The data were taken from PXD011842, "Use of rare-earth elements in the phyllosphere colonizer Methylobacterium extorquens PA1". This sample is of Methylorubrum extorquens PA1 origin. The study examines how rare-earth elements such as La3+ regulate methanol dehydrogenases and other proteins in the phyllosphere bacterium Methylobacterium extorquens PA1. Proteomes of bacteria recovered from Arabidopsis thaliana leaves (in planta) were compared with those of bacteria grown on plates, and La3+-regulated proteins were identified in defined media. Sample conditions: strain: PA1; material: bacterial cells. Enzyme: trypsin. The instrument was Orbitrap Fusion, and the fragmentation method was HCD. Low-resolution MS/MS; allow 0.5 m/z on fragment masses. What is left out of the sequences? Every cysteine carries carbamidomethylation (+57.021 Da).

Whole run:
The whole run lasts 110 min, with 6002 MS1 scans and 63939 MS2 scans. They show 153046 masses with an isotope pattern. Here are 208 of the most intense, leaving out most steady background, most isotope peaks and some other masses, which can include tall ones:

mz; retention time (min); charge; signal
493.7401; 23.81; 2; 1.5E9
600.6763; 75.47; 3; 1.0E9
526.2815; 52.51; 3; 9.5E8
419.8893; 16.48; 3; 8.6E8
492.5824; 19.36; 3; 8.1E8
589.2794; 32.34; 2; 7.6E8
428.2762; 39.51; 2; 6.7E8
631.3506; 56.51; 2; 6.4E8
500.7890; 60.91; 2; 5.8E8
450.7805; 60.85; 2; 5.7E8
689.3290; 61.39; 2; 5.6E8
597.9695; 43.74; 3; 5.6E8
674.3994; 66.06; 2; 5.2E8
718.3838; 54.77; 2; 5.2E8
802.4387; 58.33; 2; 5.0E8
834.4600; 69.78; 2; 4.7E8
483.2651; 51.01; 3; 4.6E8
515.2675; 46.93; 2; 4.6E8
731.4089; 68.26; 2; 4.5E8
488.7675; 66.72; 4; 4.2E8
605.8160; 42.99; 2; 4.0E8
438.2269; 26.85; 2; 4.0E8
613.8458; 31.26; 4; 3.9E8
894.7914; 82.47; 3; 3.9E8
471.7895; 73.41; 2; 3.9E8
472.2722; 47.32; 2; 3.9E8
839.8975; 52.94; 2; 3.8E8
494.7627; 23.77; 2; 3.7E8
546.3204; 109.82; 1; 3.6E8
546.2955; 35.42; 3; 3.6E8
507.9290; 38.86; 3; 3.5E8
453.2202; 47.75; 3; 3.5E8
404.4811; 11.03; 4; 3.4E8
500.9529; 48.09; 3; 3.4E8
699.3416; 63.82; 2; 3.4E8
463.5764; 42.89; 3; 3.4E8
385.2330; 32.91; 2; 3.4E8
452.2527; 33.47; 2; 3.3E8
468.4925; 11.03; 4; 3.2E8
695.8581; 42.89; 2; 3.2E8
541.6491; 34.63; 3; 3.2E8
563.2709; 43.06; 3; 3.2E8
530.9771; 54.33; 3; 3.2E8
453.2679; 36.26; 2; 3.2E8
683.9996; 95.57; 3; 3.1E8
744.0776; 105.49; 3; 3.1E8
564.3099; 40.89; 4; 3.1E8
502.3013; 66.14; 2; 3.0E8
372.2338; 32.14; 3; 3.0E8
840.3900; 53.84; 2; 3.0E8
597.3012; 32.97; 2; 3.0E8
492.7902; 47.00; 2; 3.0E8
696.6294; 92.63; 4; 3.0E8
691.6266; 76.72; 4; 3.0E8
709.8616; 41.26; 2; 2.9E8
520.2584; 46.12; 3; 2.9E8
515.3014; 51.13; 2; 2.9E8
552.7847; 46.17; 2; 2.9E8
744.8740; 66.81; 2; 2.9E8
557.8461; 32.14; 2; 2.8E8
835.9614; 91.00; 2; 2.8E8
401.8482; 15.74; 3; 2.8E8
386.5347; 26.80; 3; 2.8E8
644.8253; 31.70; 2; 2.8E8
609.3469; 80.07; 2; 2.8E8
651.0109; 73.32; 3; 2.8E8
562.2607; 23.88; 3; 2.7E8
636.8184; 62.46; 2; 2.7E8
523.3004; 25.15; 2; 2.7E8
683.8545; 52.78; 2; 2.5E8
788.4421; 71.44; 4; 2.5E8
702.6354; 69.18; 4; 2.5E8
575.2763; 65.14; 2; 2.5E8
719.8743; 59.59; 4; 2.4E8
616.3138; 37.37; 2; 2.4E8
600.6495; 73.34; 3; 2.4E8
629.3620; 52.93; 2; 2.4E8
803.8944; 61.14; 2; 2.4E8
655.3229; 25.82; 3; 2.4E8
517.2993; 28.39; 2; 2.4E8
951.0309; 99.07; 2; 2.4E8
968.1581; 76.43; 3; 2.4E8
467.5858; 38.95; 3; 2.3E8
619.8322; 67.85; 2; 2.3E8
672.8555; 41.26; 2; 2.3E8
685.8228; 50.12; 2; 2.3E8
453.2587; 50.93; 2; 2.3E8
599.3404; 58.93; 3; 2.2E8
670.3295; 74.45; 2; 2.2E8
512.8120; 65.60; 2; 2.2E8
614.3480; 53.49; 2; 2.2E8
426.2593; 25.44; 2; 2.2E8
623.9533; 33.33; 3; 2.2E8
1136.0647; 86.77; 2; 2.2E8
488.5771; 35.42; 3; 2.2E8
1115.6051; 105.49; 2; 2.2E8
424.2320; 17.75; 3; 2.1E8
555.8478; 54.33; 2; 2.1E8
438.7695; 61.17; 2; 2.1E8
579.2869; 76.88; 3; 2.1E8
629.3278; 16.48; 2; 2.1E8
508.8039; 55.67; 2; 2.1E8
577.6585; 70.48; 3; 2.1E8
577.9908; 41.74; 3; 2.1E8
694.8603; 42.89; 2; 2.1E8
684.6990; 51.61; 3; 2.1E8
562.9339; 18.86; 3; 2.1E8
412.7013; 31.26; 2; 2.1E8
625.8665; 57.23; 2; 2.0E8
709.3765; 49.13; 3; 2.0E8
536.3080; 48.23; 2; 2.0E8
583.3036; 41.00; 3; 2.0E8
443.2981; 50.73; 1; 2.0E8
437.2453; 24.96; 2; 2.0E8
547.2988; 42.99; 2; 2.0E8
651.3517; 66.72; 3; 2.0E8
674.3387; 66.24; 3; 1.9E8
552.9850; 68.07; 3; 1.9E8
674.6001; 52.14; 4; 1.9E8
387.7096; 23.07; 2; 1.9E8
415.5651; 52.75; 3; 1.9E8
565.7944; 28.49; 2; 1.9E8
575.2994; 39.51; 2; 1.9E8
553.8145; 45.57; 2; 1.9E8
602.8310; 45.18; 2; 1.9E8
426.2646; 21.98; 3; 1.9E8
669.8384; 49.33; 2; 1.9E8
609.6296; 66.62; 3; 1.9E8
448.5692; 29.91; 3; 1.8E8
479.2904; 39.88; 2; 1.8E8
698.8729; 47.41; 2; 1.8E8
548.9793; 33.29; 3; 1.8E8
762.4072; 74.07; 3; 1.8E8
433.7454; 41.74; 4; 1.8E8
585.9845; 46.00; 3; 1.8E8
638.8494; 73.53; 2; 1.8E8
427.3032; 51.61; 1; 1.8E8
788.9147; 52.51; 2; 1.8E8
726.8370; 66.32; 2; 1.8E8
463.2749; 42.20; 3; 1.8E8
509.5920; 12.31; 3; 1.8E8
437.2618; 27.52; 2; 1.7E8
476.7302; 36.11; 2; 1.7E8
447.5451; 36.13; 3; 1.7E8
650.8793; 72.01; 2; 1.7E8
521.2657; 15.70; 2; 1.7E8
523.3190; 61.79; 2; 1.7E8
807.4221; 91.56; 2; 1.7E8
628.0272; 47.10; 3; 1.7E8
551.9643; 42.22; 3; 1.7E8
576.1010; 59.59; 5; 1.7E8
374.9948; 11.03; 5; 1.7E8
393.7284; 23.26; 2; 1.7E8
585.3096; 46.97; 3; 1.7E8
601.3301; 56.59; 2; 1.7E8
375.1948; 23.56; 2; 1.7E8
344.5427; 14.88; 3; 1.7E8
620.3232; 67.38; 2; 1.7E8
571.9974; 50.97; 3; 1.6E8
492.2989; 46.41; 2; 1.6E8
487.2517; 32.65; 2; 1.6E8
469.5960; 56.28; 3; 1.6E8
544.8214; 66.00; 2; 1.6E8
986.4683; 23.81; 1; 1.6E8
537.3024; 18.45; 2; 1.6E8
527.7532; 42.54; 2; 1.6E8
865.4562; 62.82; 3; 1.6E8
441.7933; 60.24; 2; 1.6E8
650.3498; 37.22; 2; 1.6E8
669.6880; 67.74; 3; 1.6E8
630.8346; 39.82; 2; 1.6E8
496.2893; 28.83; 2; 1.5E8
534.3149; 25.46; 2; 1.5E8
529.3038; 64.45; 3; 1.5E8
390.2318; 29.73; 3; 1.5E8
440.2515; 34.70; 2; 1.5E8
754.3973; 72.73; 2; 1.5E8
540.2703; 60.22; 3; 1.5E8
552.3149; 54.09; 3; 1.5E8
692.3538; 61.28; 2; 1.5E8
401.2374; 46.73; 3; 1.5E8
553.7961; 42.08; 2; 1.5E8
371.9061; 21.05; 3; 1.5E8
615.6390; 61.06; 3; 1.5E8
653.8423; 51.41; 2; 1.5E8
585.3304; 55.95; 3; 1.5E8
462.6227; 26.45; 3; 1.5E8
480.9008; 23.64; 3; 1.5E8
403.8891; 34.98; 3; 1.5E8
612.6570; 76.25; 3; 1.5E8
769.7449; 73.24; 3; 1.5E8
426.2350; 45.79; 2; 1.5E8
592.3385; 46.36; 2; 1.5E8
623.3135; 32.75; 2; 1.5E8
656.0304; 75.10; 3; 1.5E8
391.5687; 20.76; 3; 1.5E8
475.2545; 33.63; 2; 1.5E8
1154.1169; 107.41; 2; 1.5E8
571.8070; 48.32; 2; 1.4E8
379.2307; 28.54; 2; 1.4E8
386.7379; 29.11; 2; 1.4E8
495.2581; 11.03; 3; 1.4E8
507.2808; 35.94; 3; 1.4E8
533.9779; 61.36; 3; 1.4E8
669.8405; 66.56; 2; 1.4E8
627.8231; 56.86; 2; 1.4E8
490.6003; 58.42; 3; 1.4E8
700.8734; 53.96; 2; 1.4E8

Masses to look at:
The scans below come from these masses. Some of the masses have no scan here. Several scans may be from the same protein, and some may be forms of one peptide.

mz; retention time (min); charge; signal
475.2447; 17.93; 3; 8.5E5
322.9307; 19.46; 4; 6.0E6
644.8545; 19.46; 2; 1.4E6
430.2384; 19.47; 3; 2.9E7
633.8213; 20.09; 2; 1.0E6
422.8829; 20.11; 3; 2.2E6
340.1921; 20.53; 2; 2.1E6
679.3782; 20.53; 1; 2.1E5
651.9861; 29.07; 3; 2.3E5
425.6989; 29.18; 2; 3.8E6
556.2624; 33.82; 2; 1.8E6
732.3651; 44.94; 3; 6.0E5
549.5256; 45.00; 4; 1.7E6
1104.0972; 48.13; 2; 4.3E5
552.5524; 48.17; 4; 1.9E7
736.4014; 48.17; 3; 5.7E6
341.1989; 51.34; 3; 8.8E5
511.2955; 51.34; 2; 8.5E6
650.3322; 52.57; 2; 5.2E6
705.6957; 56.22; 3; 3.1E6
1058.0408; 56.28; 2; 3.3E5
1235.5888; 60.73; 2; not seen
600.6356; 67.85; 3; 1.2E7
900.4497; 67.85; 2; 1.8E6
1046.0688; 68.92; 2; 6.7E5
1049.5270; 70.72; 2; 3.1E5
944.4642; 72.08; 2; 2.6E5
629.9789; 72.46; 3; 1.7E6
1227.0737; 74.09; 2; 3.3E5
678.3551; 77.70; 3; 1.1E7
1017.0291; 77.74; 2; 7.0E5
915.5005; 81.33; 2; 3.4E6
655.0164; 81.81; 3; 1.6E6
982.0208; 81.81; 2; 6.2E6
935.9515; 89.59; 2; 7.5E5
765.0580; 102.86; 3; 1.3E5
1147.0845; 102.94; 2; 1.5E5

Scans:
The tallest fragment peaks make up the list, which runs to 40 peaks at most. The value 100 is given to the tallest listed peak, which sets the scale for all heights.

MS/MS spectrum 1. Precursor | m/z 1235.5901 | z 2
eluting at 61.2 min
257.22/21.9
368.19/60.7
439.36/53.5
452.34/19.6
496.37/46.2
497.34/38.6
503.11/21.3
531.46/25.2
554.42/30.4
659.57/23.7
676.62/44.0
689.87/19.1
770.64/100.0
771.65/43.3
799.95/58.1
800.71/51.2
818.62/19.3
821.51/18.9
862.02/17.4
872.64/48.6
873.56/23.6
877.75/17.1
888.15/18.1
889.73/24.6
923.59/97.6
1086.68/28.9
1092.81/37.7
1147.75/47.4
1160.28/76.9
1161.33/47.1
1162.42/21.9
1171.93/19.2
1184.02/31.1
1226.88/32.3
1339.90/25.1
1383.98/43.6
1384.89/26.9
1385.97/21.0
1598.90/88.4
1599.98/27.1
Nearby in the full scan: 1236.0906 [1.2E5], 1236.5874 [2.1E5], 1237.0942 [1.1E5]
Shortlist:
#1 QQQAGYPVPPQEPDNGPIDYTR (0.90)
Protein: L,D-transpeptidase (KEC54_01260, A0A1P8QLA1, Methylorubrum extorquens)
Annotated peaks:
y3	439.36
y4	554.42
y7	821.51
y10	1147.75
y14	1598.90
y14 2+	799.95
y21 2+	1171.93
b2	257.22
b6	676.62
b8	872.64
b5-NH3	496.37
b6-NH3	659.57
p-H2O 2+	1226.88
b8 isotope	873.56
y14 isotope	1599.98

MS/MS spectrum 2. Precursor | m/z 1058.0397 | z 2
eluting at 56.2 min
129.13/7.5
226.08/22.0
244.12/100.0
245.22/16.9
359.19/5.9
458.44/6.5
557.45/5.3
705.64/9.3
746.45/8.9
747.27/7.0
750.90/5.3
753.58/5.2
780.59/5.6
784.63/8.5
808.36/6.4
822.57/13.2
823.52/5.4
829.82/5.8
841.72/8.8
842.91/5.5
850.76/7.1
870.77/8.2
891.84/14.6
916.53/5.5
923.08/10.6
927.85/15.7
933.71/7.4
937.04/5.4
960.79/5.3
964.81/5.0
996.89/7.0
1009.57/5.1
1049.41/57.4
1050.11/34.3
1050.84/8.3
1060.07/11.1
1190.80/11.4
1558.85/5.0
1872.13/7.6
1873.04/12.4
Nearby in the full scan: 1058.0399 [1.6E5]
Shortlist:
#1 QEVDFRTNEAPGTIVVDPK (0.90)
Protein: L,D-transpeptidase (KEC54_01260, A0A1P8QLA1, Methylorubrum extorquens)
Annotated peaks:
y2	244.12
y3	359.19
y4	458.44
y5	557.45
y10	996.89
y15 2+	822.57
b10	1190.80
b14	1558.85
b15 2+	829.82
b17	1872.13
y1-H2O	129.13
y7-H2O	753.58
b17-H2O 2+	927.85
p-H2O 2+	1049.41

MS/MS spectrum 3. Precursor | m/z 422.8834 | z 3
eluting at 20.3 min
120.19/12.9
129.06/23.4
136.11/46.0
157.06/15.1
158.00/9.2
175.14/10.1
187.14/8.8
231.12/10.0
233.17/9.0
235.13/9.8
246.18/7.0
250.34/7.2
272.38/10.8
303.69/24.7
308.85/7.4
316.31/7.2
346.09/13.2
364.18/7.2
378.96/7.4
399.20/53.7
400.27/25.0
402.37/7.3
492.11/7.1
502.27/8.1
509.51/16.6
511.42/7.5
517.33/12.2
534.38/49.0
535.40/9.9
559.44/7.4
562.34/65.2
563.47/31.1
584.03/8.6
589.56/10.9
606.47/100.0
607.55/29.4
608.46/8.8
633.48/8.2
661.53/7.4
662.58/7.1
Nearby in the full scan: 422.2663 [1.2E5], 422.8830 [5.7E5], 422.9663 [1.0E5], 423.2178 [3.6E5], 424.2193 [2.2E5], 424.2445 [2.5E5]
Shortlist:
#1 RGGQYVPYNGR (0.99)
Protein: L,D-transpeptidase (KEC54_01260, A0A1P8QLA1, Methylorubrum extorquens)
Annotated peaks:
y1	175.14
y3	346.09
y5	606.47
y5 2+	303.69
b4	399.20
b5	562.34
b6	661.53
y1-H2O	157.06
a1	129.06
b9-H2O 2+ or y4	509.51
imm(Y)	136.11
b5 isotope	563.47
y5 isotope	607.55

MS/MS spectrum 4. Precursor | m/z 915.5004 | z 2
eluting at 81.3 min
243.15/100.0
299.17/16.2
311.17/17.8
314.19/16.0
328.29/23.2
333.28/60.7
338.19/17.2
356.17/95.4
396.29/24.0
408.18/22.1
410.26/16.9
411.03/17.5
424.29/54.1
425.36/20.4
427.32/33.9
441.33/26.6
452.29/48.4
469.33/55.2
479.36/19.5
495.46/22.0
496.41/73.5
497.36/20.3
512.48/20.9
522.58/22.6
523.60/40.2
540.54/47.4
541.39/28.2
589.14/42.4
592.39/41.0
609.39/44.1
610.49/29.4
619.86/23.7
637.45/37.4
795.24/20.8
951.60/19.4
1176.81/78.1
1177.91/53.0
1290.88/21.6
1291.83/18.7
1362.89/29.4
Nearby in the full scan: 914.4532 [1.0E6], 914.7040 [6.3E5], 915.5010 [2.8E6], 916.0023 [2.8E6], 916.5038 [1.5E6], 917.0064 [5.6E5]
Shortlist:
#1 GGQLLANPQAATVLYWK (0.99)
Protein: Pyridoxine/pyridoxamine 5'-phosphate oxidase (pdxH, A0AAX3WD49, Methylorubrum extorquens)
Annotated peaks:
y2	333.28
y3	496.41
y4	609.39
y8	951.60
y10	1176.81
y10 2+	589.14
y11	1290.88
b3	243.15
b4	356.17
b5	469.33
y3-NH3	479.36
b4-H2O	338.19
b5-NH3	452.29
b7-NH3	637.45
a4	328.29
a5	441.33
a6	512.48
y9 2+ or b6	540.54
y3 isotope	497.36
y10 isotope	1177.91
y11 isotope	1291.83

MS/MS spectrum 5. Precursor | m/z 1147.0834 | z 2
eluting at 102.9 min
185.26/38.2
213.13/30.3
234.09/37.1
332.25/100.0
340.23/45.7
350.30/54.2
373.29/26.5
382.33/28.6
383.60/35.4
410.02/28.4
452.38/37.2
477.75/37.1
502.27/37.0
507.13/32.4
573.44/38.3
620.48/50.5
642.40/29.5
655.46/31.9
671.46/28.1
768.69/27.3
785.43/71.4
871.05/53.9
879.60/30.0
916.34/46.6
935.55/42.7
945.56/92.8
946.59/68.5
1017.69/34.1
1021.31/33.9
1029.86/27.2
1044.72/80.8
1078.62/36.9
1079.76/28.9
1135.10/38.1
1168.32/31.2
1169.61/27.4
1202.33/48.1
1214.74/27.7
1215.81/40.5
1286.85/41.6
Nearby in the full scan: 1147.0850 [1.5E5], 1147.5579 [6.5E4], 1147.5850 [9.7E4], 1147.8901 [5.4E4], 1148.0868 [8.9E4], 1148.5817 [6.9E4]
Shortlist:
#1 TGTLFACEQAGIVPDILCLSK (0.90)
Protein: Adenosylmethionine-8-amino-7-oxononanoate aminotransferase (bioA, A0AAX3WJ41, Methylorubrum extorquens)
Annotated peaks:
y2	234.09
y4	507.13
y5	620.48
y8	945.56
y9	1044.72
y11	1214.74
y18 2+	1017.69
b4	373.29
b5-H2O	502.27
b6-H2O	573.44
y8 isotope	946.59

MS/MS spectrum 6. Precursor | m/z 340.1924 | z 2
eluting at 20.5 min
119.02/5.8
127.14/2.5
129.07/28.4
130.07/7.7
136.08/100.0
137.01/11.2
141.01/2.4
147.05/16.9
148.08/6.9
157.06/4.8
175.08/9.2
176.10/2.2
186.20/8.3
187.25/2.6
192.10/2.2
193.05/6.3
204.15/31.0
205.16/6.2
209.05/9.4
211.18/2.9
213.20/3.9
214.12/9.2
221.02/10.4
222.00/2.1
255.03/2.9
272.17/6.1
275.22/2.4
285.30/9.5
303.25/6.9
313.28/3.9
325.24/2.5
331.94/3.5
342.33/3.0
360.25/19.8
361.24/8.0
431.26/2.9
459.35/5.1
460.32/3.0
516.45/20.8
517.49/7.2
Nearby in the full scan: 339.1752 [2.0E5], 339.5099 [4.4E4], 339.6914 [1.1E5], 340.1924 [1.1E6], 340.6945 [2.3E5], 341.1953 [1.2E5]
Shortlist:
#1 YGVGVGK (0.99)
Protein: L,D-transpeptidase (KEC54_01260, A0A1P8QLA1, Methylorubrum extorquens)
Annotated peaks:
y1	147.05
y2	204.15
y3	303.25
y4	360.25
y5	459.35
y6	516.45
b2	221.02
y1-H2O	129.07
y2-H2O	186.20
y3-H2O	285.30
a2	193.05
y6 isotope	517.49

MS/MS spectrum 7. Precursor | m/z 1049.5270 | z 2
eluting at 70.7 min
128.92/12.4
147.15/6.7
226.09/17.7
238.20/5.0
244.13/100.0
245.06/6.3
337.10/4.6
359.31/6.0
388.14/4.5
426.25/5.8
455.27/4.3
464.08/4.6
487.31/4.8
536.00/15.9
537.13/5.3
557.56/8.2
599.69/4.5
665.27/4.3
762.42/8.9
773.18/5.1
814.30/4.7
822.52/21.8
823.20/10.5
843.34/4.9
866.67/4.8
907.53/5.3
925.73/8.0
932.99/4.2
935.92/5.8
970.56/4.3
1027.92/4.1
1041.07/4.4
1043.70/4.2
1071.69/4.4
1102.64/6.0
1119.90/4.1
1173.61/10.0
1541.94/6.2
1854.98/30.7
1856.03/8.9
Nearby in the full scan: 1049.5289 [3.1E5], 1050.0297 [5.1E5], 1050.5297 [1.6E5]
Against scan 2, the neutral mass is about 17.03 Da lighter. Recurring here: scan 2's y2, y3, y5 and y15 2+. Shifted by that mass: scan 2's b10 to 1173.61, b14 to 1541.94, b17 to 1854.98.
Shortlist:
#1 (-17.03)-QEVDFRTNEAPGTIVVDPK (0.90)
Protein: L,D-transpeptidase (KEC54_01260, A0A1P8QLA1, Methylorubrum extorquens)
Annotated peaks:
y1	147.15
y2	244.13
y3	359.31
y5	557.56
y9	925.73
y15 2+	822.52
b4	455.27
b9	1102.64
b10	1173.61
b14	1541.94
b17	1854.98
y2-H2O	226.09
y9-H2O	907.53
b14-H2O 2+	762.42
b17 isotope	1856.03

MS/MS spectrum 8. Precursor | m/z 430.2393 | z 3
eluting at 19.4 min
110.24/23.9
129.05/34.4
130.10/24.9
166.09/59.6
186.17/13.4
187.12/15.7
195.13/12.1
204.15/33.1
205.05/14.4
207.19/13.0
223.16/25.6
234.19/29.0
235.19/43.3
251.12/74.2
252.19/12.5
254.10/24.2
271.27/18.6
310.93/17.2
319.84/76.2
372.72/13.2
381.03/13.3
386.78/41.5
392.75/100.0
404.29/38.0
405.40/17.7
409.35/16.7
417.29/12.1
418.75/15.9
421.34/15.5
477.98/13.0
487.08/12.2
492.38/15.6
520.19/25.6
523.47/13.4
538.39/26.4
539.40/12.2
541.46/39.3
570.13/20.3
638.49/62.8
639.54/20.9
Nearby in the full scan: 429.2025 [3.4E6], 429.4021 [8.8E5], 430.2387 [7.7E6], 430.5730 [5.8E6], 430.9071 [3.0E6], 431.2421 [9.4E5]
Shortlist:
#1 IHGTLEPHSIGK (0.99)
Protein: L,D-transpeptidase (KEC54_01260, A0A1P8QLA1, Methylorubrum extorquens)
Annotated peaks:
y2	204.15
y4	404.29
y5	541.46
y5 2+	271.27
y6	638.49
y6 2+	319.84
y10 2+	520.19
y11 3+	392.75
b2	251.12
b4	409.35
b9 2+	487.08
y1-H2O	129.05
y2-H2O	186.17
y5-H2O	523.47
b9-H2O 2+	477.98
a2	223.16
imm(H)	110.24
y6 isotope	639.54

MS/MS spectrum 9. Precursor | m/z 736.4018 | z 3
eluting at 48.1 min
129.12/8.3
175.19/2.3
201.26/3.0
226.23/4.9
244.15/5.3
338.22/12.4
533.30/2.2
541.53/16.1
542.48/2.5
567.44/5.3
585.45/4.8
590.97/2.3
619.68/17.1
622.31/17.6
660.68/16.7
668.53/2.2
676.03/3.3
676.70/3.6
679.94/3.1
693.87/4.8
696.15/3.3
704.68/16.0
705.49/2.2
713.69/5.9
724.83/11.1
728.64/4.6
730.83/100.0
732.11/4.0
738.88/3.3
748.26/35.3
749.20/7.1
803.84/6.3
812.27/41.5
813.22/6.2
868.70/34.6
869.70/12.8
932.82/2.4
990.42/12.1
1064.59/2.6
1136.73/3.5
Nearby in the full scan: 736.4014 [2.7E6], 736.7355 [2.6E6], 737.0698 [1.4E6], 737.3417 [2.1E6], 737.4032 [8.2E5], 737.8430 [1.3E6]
Shortlist:
#1 EVDKLQSGLGVPGGSRNPLGAR (0.99)
Protein: L,D-transpeptidase (KEC54_01260, A0A1P8QLA1, Methylorubrum extorquens)
Annotated peaks:
y1	175.19
y11 2+	541.53
y12 2+	590.97
y13 2+	619.68
y14 2+	676.03
y15 2+	704.68
y16 2+	748.26
y17 2+	812.27
y18 2+	868.70
y19 2+	932.82
y19 3+	622.31
y20 2+	990.42
b5	585.45
y11-NH3	1064.59
y16-H2O 2+	738.88
b5-H2O	567.44
a2	201.26
y20 3+ or b14-H2O 2+	660.68
p-H2O 3+	730.83

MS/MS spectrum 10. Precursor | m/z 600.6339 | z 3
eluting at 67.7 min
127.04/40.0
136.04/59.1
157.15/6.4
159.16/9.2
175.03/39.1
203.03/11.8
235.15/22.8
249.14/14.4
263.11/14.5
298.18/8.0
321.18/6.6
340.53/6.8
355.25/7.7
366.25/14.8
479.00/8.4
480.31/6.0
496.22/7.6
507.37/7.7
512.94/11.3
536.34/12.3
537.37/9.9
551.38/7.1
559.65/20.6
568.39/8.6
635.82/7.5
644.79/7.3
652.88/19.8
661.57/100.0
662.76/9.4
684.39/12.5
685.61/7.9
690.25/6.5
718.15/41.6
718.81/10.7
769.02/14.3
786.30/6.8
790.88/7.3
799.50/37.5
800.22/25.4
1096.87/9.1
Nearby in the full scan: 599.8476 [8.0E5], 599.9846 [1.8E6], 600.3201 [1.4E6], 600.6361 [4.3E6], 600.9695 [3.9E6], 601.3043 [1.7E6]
Shortlist:
#1 AMYLWQNNKDTLFR (0.90)
Protein: L,D-transpeptidase (KEC54_01260, A0A1P8QLA1, Methylorubrum extorquens)
Annotated peaks:
y1	175.03
y4	536.34
y9 2+	568.39
y10 2+	661.57
y11 2+	718.15
y12 2+	799.50
b2	203.03
b3	366.25
y1-H2O	157.15
b4 or y11 3+	479.00
y9-H2O 2+ or y9-NH3 2+	559.65
imm(Y)	136.04
imm(W)	159.16

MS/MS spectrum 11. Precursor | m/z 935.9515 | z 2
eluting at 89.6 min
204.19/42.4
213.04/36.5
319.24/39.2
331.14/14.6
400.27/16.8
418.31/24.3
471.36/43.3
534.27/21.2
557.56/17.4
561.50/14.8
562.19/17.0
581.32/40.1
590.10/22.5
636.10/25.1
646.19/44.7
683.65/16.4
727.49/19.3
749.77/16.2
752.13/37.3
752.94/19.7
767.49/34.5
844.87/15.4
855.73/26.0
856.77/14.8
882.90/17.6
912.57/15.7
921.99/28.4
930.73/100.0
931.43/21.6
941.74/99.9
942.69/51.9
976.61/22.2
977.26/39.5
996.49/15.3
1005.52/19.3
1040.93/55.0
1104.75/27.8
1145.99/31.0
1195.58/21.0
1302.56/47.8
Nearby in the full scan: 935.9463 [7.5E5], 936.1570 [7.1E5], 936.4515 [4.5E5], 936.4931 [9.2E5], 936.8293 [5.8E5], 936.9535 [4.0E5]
Shortlist:
#1 (-17.03)-QAWPDWYPPKEMIAR (0.90)
Protein: L,D-transpeptidase (KEC54_01260, A0A1P8QLA1, Methylorubrum extorquens)
Annotated peaks:
y8	941.74
y8 2+	471.36
y9	1104.75
y10 2+	646.19
y12 2+	752.13
b5	581.32
b6	767.49
b7	930.73
b7-H2O	912.57
y7 or y13 2+	844.87
y8 isotope	942.69

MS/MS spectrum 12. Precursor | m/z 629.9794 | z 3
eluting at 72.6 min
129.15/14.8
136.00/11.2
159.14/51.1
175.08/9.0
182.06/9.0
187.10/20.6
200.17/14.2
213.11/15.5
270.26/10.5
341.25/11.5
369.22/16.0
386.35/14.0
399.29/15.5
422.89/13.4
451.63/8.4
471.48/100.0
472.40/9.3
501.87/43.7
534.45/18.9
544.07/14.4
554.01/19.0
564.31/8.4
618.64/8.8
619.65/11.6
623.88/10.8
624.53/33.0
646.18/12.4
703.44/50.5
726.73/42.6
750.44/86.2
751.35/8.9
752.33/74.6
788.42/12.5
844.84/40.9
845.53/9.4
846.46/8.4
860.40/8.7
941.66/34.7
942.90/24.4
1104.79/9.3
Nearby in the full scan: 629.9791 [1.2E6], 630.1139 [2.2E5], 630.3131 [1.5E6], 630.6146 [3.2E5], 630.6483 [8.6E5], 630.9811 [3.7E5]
Compared with scan 11, this peptide measures about 17.03 Da heavier. The peaks in common include that scan's y8, y8 2+, y9, y10 2+ and y12 2+.
Shortlist:
#1 QAWPDWYPPKEMIAR (0.99)
Protein: L,D-transpeptidase (KEC54_01260, A0A1P8QLA1, Methylorubrum extorquens)
Annotated peaks:
y1	175.08
y5	619.65
y7 2+	422.89
y8	941.66
y8 2+	471.48
y9	1104.79
y10 2+	646.18
y11 2+	703.44
y12 2+	752.33
y12 3+	501.87
b2	200.17
b3	386.35
y9-H2O 2+	544.07
y9 3+ or b3-NH3	369.22
y13 2+ or y7	844.84
imm(Y)	136.00
imm(W)	159.14

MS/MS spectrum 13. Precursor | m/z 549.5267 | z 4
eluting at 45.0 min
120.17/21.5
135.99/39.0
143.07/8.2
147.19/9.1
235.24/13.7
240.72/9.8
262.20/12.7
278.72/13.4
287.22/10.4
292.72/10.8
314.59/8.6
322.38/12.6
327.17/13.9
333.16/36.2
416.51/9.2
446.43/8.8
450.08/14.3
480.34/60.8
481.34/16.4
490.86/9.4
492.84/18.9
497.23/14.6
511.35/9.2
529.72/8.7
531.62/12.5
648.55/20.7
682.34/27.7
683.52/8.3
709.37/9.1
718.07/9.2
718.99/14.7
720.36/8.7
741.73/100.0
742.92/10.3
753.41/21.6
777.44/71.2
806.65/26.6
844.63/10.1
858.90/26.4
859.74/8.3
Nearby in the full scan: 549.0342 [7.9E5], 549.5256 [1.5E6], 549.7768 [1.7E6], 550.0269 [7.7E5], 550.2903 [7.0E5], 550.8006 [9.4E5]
Shortlist:
#1 SRGPVSPVTREEADAYFASR (0.90)
Protein: Pyridoxine/pyridoxamine 5'-phosphate oxidase (pdxH, A0AAX3WD49, Methylorubrum extorquens)
Annotated peaks:
y2	262.20
y3	333.16
y4	480.34
y5 2+	322.38
y14 2+	806.65
b5	497.23
b6 2+	292.72
b12 2+	648.55
b14 2+	741.73
b16 2+	858.90
imm(F)	120.17
imm(Y)	135.99
y4 isotope	481.34

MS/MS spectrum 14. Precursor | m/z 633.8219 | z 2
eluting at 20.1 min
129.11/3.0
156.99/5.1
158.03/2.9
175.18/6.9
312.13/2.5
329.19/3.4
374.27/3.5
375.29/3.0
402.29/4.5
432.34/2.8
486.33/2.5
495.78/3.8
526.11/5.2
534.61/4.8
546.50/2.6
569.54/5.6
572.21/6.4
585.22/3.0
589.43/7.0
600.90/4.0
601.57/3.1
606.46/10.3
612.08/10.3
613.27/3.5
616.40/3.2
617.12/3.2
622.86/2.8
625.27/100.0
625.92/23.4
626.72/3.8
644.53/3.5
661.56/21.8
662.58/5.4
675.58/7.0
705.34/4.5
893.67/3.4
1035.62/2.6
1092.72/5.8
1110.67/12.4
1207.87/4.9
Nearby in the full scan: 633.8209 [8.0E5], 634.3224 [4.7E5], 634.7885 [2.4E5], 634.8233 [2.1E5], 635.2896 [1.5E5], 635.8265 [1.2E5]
The same neutral mass as scan 3, at another charge and at about the same time. The peaks in common include scan 3's b6, y1 and y5.
Shortlist:
#1 RGGQYVPYNGR (0.99)
Protein: L,D-transpeptidase (KEC54_01260, A0A1P8QLA1, Methylorubrum extorquens)
Annotated peaks:
y1	175.18
y5	606.46
y10	1110.67
b6	661.56
b9	1035.62
b10	1092.72
y3-NH3	329.19
y5-NH3	589.43
b6-NH3	644.53
a1	129.11
a8	893.67
p-H2O 2+	625.27
b6 isotope	662.58

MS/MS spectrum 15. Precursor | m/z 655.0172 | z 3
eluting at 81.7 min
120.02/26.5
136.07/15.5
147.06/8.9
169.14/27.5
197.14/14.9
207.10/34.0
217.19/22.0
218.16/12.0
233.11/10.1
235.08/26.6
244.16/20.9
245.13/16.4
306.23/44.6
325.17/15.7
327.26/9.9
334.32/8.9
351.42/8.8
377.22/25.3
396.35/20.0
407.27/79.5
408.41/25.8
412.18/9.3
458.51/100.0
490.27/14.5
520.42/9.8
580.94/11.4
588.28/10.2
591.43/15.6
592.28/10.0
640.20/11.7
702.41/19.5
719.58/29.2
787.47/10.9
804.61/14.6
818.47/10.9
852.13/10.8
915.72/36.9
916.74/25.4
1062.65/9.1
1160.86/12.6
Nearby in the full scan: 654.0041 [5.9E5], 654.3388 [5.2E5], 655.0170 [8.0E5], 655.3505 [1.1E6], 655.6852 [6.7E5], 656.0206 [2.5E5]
Shortlist:
#1 AYAAIANEPFPVQAIPYK (0.99)
Protein: L,D-transpeptidase (KEC54_01260, A0A1P8QLA1, Methylorubrum extorquens)
Annotated peaks:
y1	147.06
y3	407.27
y4	520.42
y5	591.43
y6	719.58
y7	818.47
y8	915.72
y8 2+	458.51
y9	1062.65
b2	235.08
b3	306.23
b4	377.22
b5	490.27
b8	804.61
b2-H2O	217.19
b8-NH3	787.47
a2	207.10
imm(F)	120.02
imm(Y)	136.07
y3 isotope	408.41
y8 isotope	916.74

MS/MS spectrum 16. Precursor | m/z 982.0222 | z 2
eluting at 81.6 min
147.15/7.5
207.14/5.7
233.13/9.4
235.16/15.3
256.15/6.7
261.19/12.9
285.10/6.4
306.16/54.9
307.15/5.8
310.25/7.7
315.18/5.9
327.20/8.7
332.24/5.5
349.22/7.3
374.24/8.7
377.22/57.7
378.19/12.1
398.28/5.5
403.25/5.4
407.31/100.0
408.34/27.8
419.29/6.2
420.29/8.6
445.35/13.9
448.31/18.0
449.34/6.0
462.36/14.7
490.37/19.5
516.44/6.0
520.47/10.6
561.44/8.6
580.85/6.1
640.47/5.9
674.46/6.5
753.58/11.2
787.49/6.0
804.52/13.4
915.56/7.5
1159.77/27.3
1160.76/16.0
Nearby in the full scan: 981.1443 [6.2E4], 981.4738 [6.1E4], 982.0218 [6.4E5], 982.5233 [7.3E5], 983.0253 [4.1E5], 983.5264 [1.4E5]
Same neutral mass as scan 15, in a different charge state and at about the same time. The peaks in common include that scan's b3, b4, b5, b8, y1, y3, y4 and y8.
Shortlist:
#1 AYAAIANEPFPVQAIPYK (0.99)
Protein: L,D-transpeptidase (KEC54_01260, A0A1P8QLA1, Methylorubrum extorquens)
Annotated peaks:
y1	147.15
y2	310.25
y3	407.31
y4	520.47
y8	915.56
y10	1159.77
b2	235.16
b3	306.16
b4	377.22
b5	490.37
b6	561.44
b8	804.52
b8-NH3	787.49
a2	207.14
a4	349.22
a5	462.36
b4 isotope	378.19
y3 isotope	408.34
y10 isotope	1160.76

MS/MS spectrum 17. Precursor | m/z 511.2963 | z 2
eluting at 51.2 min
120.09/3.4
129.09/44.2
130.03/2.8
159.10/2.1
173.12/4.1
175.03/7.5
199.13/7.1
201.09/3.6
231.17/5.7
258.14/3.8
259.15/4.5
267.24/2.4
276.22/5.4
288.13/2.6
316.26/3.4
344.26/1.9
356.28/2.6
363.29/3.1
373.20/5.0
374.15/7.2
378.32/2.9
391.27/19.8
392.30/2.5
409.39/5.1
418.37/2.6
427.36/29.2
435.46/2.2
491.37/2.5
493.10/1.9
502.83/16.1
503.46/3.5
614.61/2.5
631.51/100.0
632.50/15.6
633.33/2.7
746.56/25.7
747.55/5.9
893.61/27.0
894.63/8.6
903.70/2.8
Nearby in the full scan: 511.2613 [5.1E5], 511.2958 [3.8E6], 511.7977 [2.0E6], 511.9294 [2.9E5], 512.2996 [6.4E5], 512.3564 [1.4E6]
Shortlist:
#1 KFDPVFLR (0.99)
Protein: L,D-transpeptidase (KEC54_01260, A0A1P8QLA1, Methylorubrum extorquens)
Annotated peaks:
y3	435.46
y5	631.51
y5 2+	316.26
y6	746.56
y7	893.61
b2	276.22
b3	391.27
y3-NH3	418.37
b2-NH3	259.15
b3-H2O	373.20
a3	363.29
imm(F)	120.09
b3 isotope	392.30
y5 isotope	632.50
y6 isotope	747.55
y7 isotope	894.63

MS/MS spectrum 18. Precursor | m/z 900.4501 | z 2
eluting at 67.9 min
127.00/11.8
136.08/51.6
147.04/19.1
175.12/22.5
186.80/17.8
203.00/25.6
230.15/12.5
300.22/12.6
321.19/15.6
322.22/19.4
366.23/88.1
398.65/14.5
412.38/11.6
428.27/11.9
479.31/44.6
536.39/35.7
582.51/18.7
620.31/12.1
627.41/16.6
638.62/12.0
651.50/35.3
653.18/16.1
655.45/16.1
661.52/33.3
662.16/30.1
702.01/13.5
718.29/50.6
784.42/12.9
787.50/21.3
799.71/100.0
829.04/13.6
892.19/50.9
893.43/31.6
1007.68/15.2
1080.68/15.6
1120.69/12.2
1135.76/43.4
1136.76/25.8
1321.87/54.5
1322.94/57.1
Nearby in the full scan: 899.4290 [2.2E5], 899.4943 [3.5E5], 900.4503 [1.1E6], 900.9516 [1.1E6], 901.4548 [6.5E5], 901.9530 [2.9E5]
Same neutral mass as scan 10, at another charge and at about the same time. Shared peaks include that scan's b2, b3, y4, y10 2+, y11 2+ and y12 2+.
Shortlist:
#1 AMYLWQNNKDTLFR (0.99)
Protein: L,D-transpeptidase (KEC54_01260, A0A1P8QLA1, Methylorubrum extorquens)
Annotated peaks:
y2	322.22
y4	536.39
y5	651.50
y8	1007.68
y9	1135.76
y10	1321.87
y10 2+	661.52
y11 2+	718.29
y12 2+	799.71
b2	203.00
b3	366.23
b4	479.31
y1 or a2	175.12
imm(Y)	136.08
y9 isotope	1136.76

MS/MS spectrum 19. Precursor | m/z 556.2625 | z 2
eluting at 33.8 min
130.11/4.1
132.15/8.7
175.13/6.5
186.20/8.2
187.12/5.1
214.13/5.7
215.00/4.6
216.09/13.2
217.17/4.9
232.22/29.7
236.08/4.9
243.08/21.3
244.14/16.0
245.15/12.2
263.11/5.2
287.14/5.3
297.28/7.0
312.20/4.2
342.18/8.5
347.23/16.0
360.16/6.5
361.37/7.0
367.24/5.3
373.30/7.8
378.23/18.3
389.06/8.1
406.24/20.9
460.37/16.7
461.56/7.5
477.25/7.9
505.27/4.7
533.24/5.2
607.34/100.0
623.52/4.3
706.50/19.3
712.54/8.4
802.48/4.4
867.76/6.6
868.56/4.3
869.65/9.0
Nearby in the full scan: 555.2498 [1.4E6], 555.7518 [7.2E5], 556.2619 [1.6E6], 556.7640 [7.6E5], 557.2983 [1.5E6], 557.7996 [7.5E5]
Shortlist:
#1 GGQYVPYN(+0.98)GR (0.99)
Protein: L,D-transpeptidase (KEC54_01260, A0A1P8QLA1, Methylorubrum extorquens)
Annotated peaks:
y1	175.13
y2	232.22
y3	347.23
y5	607.34
y6	706.50
y7	869.65
b3	243.08
b4	406.24
b5	505.27
y2-H2O	214.13
b4-NH3	389.06
a4	378.23
a5	477.25

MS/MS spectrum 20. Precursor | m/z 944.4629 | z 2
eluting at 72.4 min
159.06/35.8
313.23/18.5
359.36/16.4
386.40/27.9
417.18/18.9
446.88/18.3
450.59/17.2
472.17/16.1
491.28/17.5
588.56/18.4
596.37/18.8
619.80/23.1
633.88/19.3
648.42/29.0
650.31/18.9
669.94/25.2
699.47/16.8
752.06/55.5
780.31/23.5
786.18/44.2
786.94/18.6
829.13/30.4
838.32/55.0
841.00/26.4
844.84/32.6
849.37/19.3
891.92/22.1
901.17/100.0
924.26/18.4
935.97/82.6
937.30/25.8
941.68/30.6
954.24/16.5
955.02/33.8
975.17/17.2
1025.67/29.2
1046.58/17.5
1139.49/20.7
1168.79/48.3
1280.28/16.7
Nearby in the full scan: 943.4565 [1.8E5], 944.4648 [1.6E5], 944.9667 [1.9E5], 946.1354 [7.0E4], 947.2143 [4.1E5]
The same neutral mass as scan 12, in a different charge state and at about the same time. Recurring here: scan 12's b3, y5, y8 and y12 2+.
Shortlist:
#1 QAWPDWYPPKEMIAR (0.90)
Protein: L,D-transpeptidase (KEC54_01260, A0A1P8QLA1, Methylorubrum extorquens)
Annotated peaks:
y3	359.36
y5	619.80
y7	844.84
y8	941.68
y12 2+	752.06
b3	386.40
imm(W)	159.06

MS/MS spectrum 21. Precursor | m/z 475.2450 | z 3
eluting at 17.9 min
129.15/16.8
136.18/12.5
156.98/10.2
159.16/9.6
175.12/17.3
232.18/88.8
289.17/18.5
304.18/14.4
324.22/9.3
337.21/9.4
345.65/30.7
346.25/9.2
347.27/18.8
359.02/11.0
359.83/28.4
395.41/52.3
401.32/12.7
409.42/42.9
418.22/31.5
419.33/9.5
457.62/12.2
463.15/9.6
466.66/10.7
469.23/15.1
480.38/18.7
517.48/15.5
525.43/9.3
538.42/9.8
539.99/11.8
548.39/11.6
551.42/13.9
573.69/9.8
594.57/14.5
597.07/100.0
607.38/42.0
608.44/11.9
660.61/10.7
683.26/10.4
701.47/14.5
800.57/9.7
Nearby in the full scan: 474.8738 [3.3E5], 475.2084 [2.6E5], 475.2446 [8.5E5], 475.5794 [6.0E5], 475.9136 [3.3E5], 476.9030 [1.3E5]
Compared with scan 19, this peptide measures about 312.20 Da heavier. The peaks in common include scan 19's y1, y2, y3 and y5.
Shortlist:
#1 RRGGQYVPYN(+0.98)GR (0.98)
Protein: L,D-transpeptidase (KEC54_01260, A0A1P8QLA1, Methylorubrum extorquens)
Annotated peaks:
y1	175.12
y2	232.18
y3	347.27
y5	607.38
y5 2+	304.18
b6 2+	359.83
b7 2+	409.42
b10 2+	597.07
b5-NH3	538.42
a1	129.15
imm(Y)	136.18
y5 isotope	608.44

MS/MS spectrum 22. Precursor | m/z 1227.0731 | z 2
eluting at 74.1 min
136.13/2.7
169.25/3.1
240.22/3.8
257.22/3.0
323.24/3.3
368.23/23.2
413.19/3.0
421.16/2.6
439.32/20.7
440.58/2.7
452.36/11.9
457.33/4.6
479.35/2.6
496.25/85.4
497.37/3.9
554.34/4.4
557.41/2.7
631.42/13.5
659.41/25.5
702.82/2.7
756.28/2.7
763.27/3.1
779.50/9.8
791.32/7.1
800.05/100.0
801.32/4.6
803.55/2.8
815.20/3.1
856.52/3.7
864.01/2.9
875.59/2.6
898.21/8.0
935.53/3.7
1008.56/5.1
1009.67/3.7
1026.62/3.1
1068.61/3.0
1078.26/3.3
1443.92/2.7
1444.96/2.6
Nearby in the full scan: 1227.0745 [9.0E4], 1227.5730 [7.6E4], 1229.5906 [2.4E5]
Compared with scan 1, the neutral mass is about 17.03 Da lighter. Shared peaks include that scan's y4 and y14 2+. Shifted by that mass: scan 1's b2 to 240.22, b6 to 659.41.
Shortlist:
#1 (-17.03)-QQQAGYPVPPQEPDNGPIDYTR (0.90)
Protein: L,D-transpeptidase (KEC54_01260, A0A1P8QLA1, Methylorubrum extorquens)
Annotated peaks:
y4	554.34
y12 2+	702.82
y14 2+	800.05
y16 2+	898.21
b2	240.22
b3	368.23
b5	496.25
b6	659.41
b7	756.28
y7-H2O	803.55
b5-NH3	479.35
a6	631.42
y3 or b4	439.32
imm(Y)	136.13
b5 isotope	497.37

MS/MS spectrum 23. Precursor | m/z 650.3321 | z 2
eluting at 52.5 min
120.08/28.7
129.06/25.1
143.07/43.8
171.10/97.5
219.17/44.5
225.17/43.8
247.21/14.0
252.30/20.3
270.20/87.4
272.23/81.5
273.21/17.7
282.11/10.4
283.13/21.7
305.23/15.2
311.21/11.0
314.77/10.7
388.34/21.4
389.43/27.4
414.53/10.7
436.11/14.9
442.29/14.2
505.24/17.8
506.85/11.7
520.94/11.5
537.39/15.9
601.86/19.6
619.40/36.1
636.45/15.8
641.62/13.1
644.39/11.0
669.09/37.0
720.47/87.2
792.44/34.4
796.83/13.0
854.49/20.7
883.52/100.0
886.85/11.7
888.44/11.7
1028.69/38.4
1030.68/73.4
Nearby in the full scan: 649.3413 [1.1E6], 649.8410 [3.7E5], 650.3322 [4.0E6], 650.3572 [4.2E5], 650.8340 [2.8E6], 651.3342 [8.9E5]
Shortlist:
#1 GLVFYTNAESAK (0.99)
Protein: Pyridoxine/pyridoxamine 5'-phosphate oxidase (pdxH, A0AAX3WD49, Methylorubrum extorquens)
Annotated peaks:
y3	305.23
y5	505.24
y6	619.40
y7	720.47
y8	883.52
y8 2+	442.29
y9	1030.68
b2	171.10
b3	270.20
y1-H2O	129.06
b3-H2O	252.30
a2	143.07
a4	389.43
p-H2O 2+	641.62
imm(F)	120.08

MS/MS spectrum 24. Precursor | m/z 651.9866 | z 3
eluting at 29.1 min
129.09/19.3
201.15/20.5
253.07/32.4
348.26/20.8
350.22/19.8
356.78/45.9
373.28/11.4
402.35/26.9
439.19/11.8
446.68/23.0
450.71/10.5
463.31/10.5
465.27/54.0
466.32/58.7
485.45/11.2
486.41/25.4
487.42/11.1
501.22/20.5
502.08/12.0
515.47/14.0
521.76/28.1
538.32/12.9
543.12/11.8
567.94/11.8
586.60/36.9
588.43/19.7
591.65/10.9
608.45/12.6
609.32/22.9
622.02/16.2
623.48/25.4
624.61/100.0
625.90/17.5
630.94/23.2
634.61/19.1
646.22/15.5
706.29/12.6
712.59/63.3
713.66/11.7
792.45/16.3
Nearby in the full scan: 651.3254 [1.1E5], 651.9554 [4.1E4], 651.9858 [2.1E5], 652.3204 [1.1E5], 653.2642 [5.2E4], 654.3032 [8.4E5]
Shortlist:
#1 AERYGEPPAAEAPNQTPR (0.99)
Protein: L,D-transpeptidase (KEC54_01260, A0A1P8QLA1, Methylorubrum extorquens)
Annotated peaks:
y3	373.28
y4	501.22
y6	712.59
y6 2+	356.78
y12 2+	624.61
b2	201.15
b6	706.29
b7 2+	402.35
b8 2+	450.71
b9 2+	486.41
b10 2+	521.76
b11 2+	586.60
b12 2+	622.02
p-H2O 3+	646.22
y6 isotope	713.66

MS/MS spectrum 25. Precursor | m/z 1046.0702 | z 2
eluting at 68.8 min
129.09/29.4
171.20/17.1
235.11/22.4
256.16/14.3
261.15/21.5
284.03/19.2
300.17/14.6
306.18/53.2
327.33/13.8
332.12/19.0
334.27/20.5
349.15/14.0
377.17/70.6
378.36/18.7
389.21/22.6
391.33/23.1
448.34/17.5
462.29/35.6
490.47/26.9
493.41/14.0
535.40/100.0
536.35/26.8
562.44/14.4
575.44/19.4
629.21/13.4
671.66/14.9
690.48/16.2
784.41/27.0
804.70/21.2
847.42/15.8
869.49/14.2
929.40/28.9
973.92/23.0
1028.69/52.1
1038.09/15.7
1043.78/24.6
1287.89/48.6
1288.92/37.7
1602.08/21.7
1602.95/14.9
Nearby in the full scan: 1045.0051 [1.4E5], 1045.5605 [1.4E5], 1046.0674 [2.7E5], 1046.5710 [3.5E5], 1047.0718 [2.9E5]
Relative to scan 16, the neutral mass is about 128.10 Da heavier. The peaks in common include scan 16's b2, b3, b4, b5 and b8. Moved by the same mass: that scan's y3 to 535.40 (y4 here), y8 to 1043.78 (y9 here), y10 to 1287.89 (y11 here).
Shortlist:
#1 AYAAIANEPFPVQAIPYKK (0.90)
Protein: L,D-transpeptidase (KEC54_01260, A0A1P8QLA1, Methylorubrum extorquens)
Annotated peaks:
y4	535.40
y7	847.42
y9	1043.78
y11	1287.89
y14	1602.08
y17 2+	929.40
b2	235.11
b3	306.18
b4	377.17
b5	490.47
b8	804.70
y1-H2O	129.09
a4	349.15
a5	462.29
b4 isotope	378.36
y4 isotope	536.35
y11 isotope	1288.92
y14 isotope	1602.95

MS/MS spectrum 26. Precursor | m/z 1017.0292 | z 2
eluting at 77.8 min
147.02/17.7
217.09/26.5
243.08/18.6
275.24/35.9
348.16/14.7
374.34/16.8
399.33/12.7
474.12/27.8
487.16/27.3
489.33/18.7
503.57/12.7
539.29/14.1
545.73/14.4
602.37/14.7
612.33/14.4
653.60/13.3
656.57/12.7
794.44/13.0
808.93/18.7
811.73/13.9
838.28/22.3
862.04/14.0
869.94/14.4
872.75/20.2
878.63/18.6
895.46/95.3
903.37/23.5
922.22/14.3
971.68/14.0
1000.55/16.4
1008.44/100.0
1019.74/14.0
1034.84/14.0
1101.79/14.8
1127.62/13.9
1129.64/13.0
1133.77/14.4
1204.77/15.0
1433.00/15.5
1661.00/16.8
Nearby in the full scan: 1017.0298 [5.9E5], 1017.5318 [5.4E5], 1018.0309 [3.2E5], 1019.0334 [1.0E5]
Shortlist:
#1 MINQDAIDLFNRVEVGAK (0.99)
Protein: L,D-transpeptidase (KEC54_01260, A0A1P8QLA1, Methylorubrum extorquens)
Annotated peaks:
y3	275.24
y4	374.34
y8	872.75
y9	1019.74
y15 2+	838.28
y16 2+	895.46
b4	487.16
a2	217.09
b5 or y6	602.37
p-H2O 2+	1008.44

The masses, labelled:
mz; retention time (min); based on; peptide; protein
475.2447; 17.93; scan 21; RRGGQYVPYN(+0.98)GR; L,D-transpeptidase (A0A1P8QLA1)
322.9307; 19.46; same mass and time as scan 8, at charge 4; IHGTLEPHSIGK; L,D-transpeptidase (A0A1P8QLA1)
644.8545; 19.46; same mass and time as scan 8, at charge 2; IHGTLEPHSIGK; L,D-transpeptidase (A0A1P8QLA1)
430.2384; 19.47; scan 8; IHGTLEPHSIGK; L,D-transpeptidase (A0A1P8QLA1)
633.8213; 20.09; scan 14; RGGQYVPYNGR; L,D-transpeptidase (A0A1P8QLA1)
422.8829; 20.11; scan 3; RGGQYVPYNGR; L,D-transpeptidase (A0A1P8QLA1)
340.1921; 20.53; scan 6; YGVGVGK; L,D-transpeptidase (A0A1P8QLA1)
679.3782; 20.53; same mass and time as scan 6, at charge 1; YGVGVGK; L,D-transpeptidase (A0A1P8QLA1)
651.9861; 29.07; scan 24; AERYGEPPAAEAPNQTPR; L,D-transpeptidase (A0A1P8QLA1)
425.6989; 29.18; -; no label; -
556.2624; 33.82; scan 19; GGQYVPYN(+0.98)GR; L,D-transpeptidase (A0A1P8QLA1)
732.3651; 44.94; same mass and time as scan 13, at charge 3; SRGPVSPVTREEADAYFASR; pdxH
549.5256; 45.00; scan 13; SRGPVSPVTREEADAYFASR; pdxH
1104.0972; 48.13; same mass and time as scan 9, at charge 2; EVDKLQSGLGVPGGSRNPLGAR; L,D-transpeptidase (A0A1P8QLA1)
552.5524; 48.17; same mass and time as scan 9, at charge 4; EVDKLQSGLGVPGGSRNPLGAR; L,D-transpeptidase (A0A1P8QLA1)
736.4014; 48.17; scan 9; EVDKLQSGLGVPGGSRNPLGAR; L,D-transpeptidase (A0A1P8QLA1)
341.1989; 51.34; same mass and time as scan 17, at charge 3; KFDPVFLR; L,D-transpeptidase (A0A1P8QLA1)
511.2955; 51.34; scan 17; KFDPVFLR; L,D-transpeptidase (A0A1P8QLA1)
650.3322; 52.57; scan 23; GLVFYTNAESAK; pdxH
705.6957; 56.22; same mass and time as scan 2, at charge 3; QEVDFRTNEAPGTIVVDPK; L,D-transpeptidase (A0A1P8QLA1)
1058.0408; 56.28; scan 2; QEVDFRTNEAPGTIVVDPK; L,D-transpeptidase (A0A1P8QLA1)
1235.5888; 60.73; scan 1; QQQAGYPVPPQEPDNGPIDYTR; L,D-transpeptidase (A0A1P8QLA1)
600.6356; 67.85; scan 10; AMYLWQNNKDTLFR; L,D-transpeptidase (A0A1P8QLA1)
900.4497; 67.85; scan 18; AMYLWQNNKDTLFR; L,D-transpeptidase (A0A1P8QLA1)
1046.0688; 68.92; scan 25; AYAAIANEPFPVQAIPYKK; L,D-transpeptidase (A0A1P8QLA1)
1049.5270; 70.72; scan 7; (-17.03)-QEVDFRTNEAPGTIVVDPK; L,D-transpeptidase (A0A1P8QLA1)
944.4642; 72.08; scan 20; QAWPDWYPPKEMIAR; L,D-transpeptidase (A0A1P8QLA1)
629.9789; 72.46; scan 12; QAWPDWYPPKEMIAR; L,D-transpeptidase (A0A1P8QLA1)
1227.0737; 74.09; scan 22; (-17.03)-QQQAGYPVPPQEPDNGPIDYTR; L,D-transpeptidase (A0A1P8QLA1)
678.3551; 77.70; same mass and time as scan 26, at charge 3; MINQDAIDLFNRVEVGAK; L,D-transpeptidase (A0A1P8QLA1)
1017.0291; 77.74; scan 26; MINQDAIDLFNRVEVGAK; L,D-transpeptidase (A0A1P8QLA1)
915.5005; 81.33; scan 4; GGQLLANPQAATVLYWK; pdxH
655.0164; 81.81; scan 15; AYAAIANEPFPVQAIPYK; L,D-transpeptidase (A0A1P8QLA1)
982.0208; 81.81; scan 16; AYAAIANEPFPVQAIPYK; L,D-transpeptidase (A0A1P8QLA1)
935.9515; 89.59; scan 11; (-17.03)-QAWPDWYPPKEMIAR; L,D-transpeptidase (A0A1P8QLA1)
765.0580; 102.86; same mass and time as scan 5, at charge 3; TGTLFACEQAGIVPDILCLSK; bioA
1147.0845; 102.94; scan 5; TGTLFACEQAGIVPDILCLSK; bioA

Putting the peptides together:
- Scans 1, 2, 3, 6, 7, 8, 9, 10, 11, 12, 14, 15, 16, 17, 18, 19, 20, 21, 22, 24, 25 and 26: 15 peptides of L,D-transpeptidase (KEC54_01260, A0A1P8QLA1, Methylorubrum extorquens). These scans cover residues 50-61, 85-169, 185-191, 206-220, 227-274 and 283-300 of its 305 residues.
- Scans 4, 13 and 23: 3 peptides of Pyridoxine/pyridoxamine 5'-phosphate oxidase (pdxH, A0AAX3WD49, Methylorubrum extorquens). These scans cover residues 74-102 and 110-129 of its 214 residues.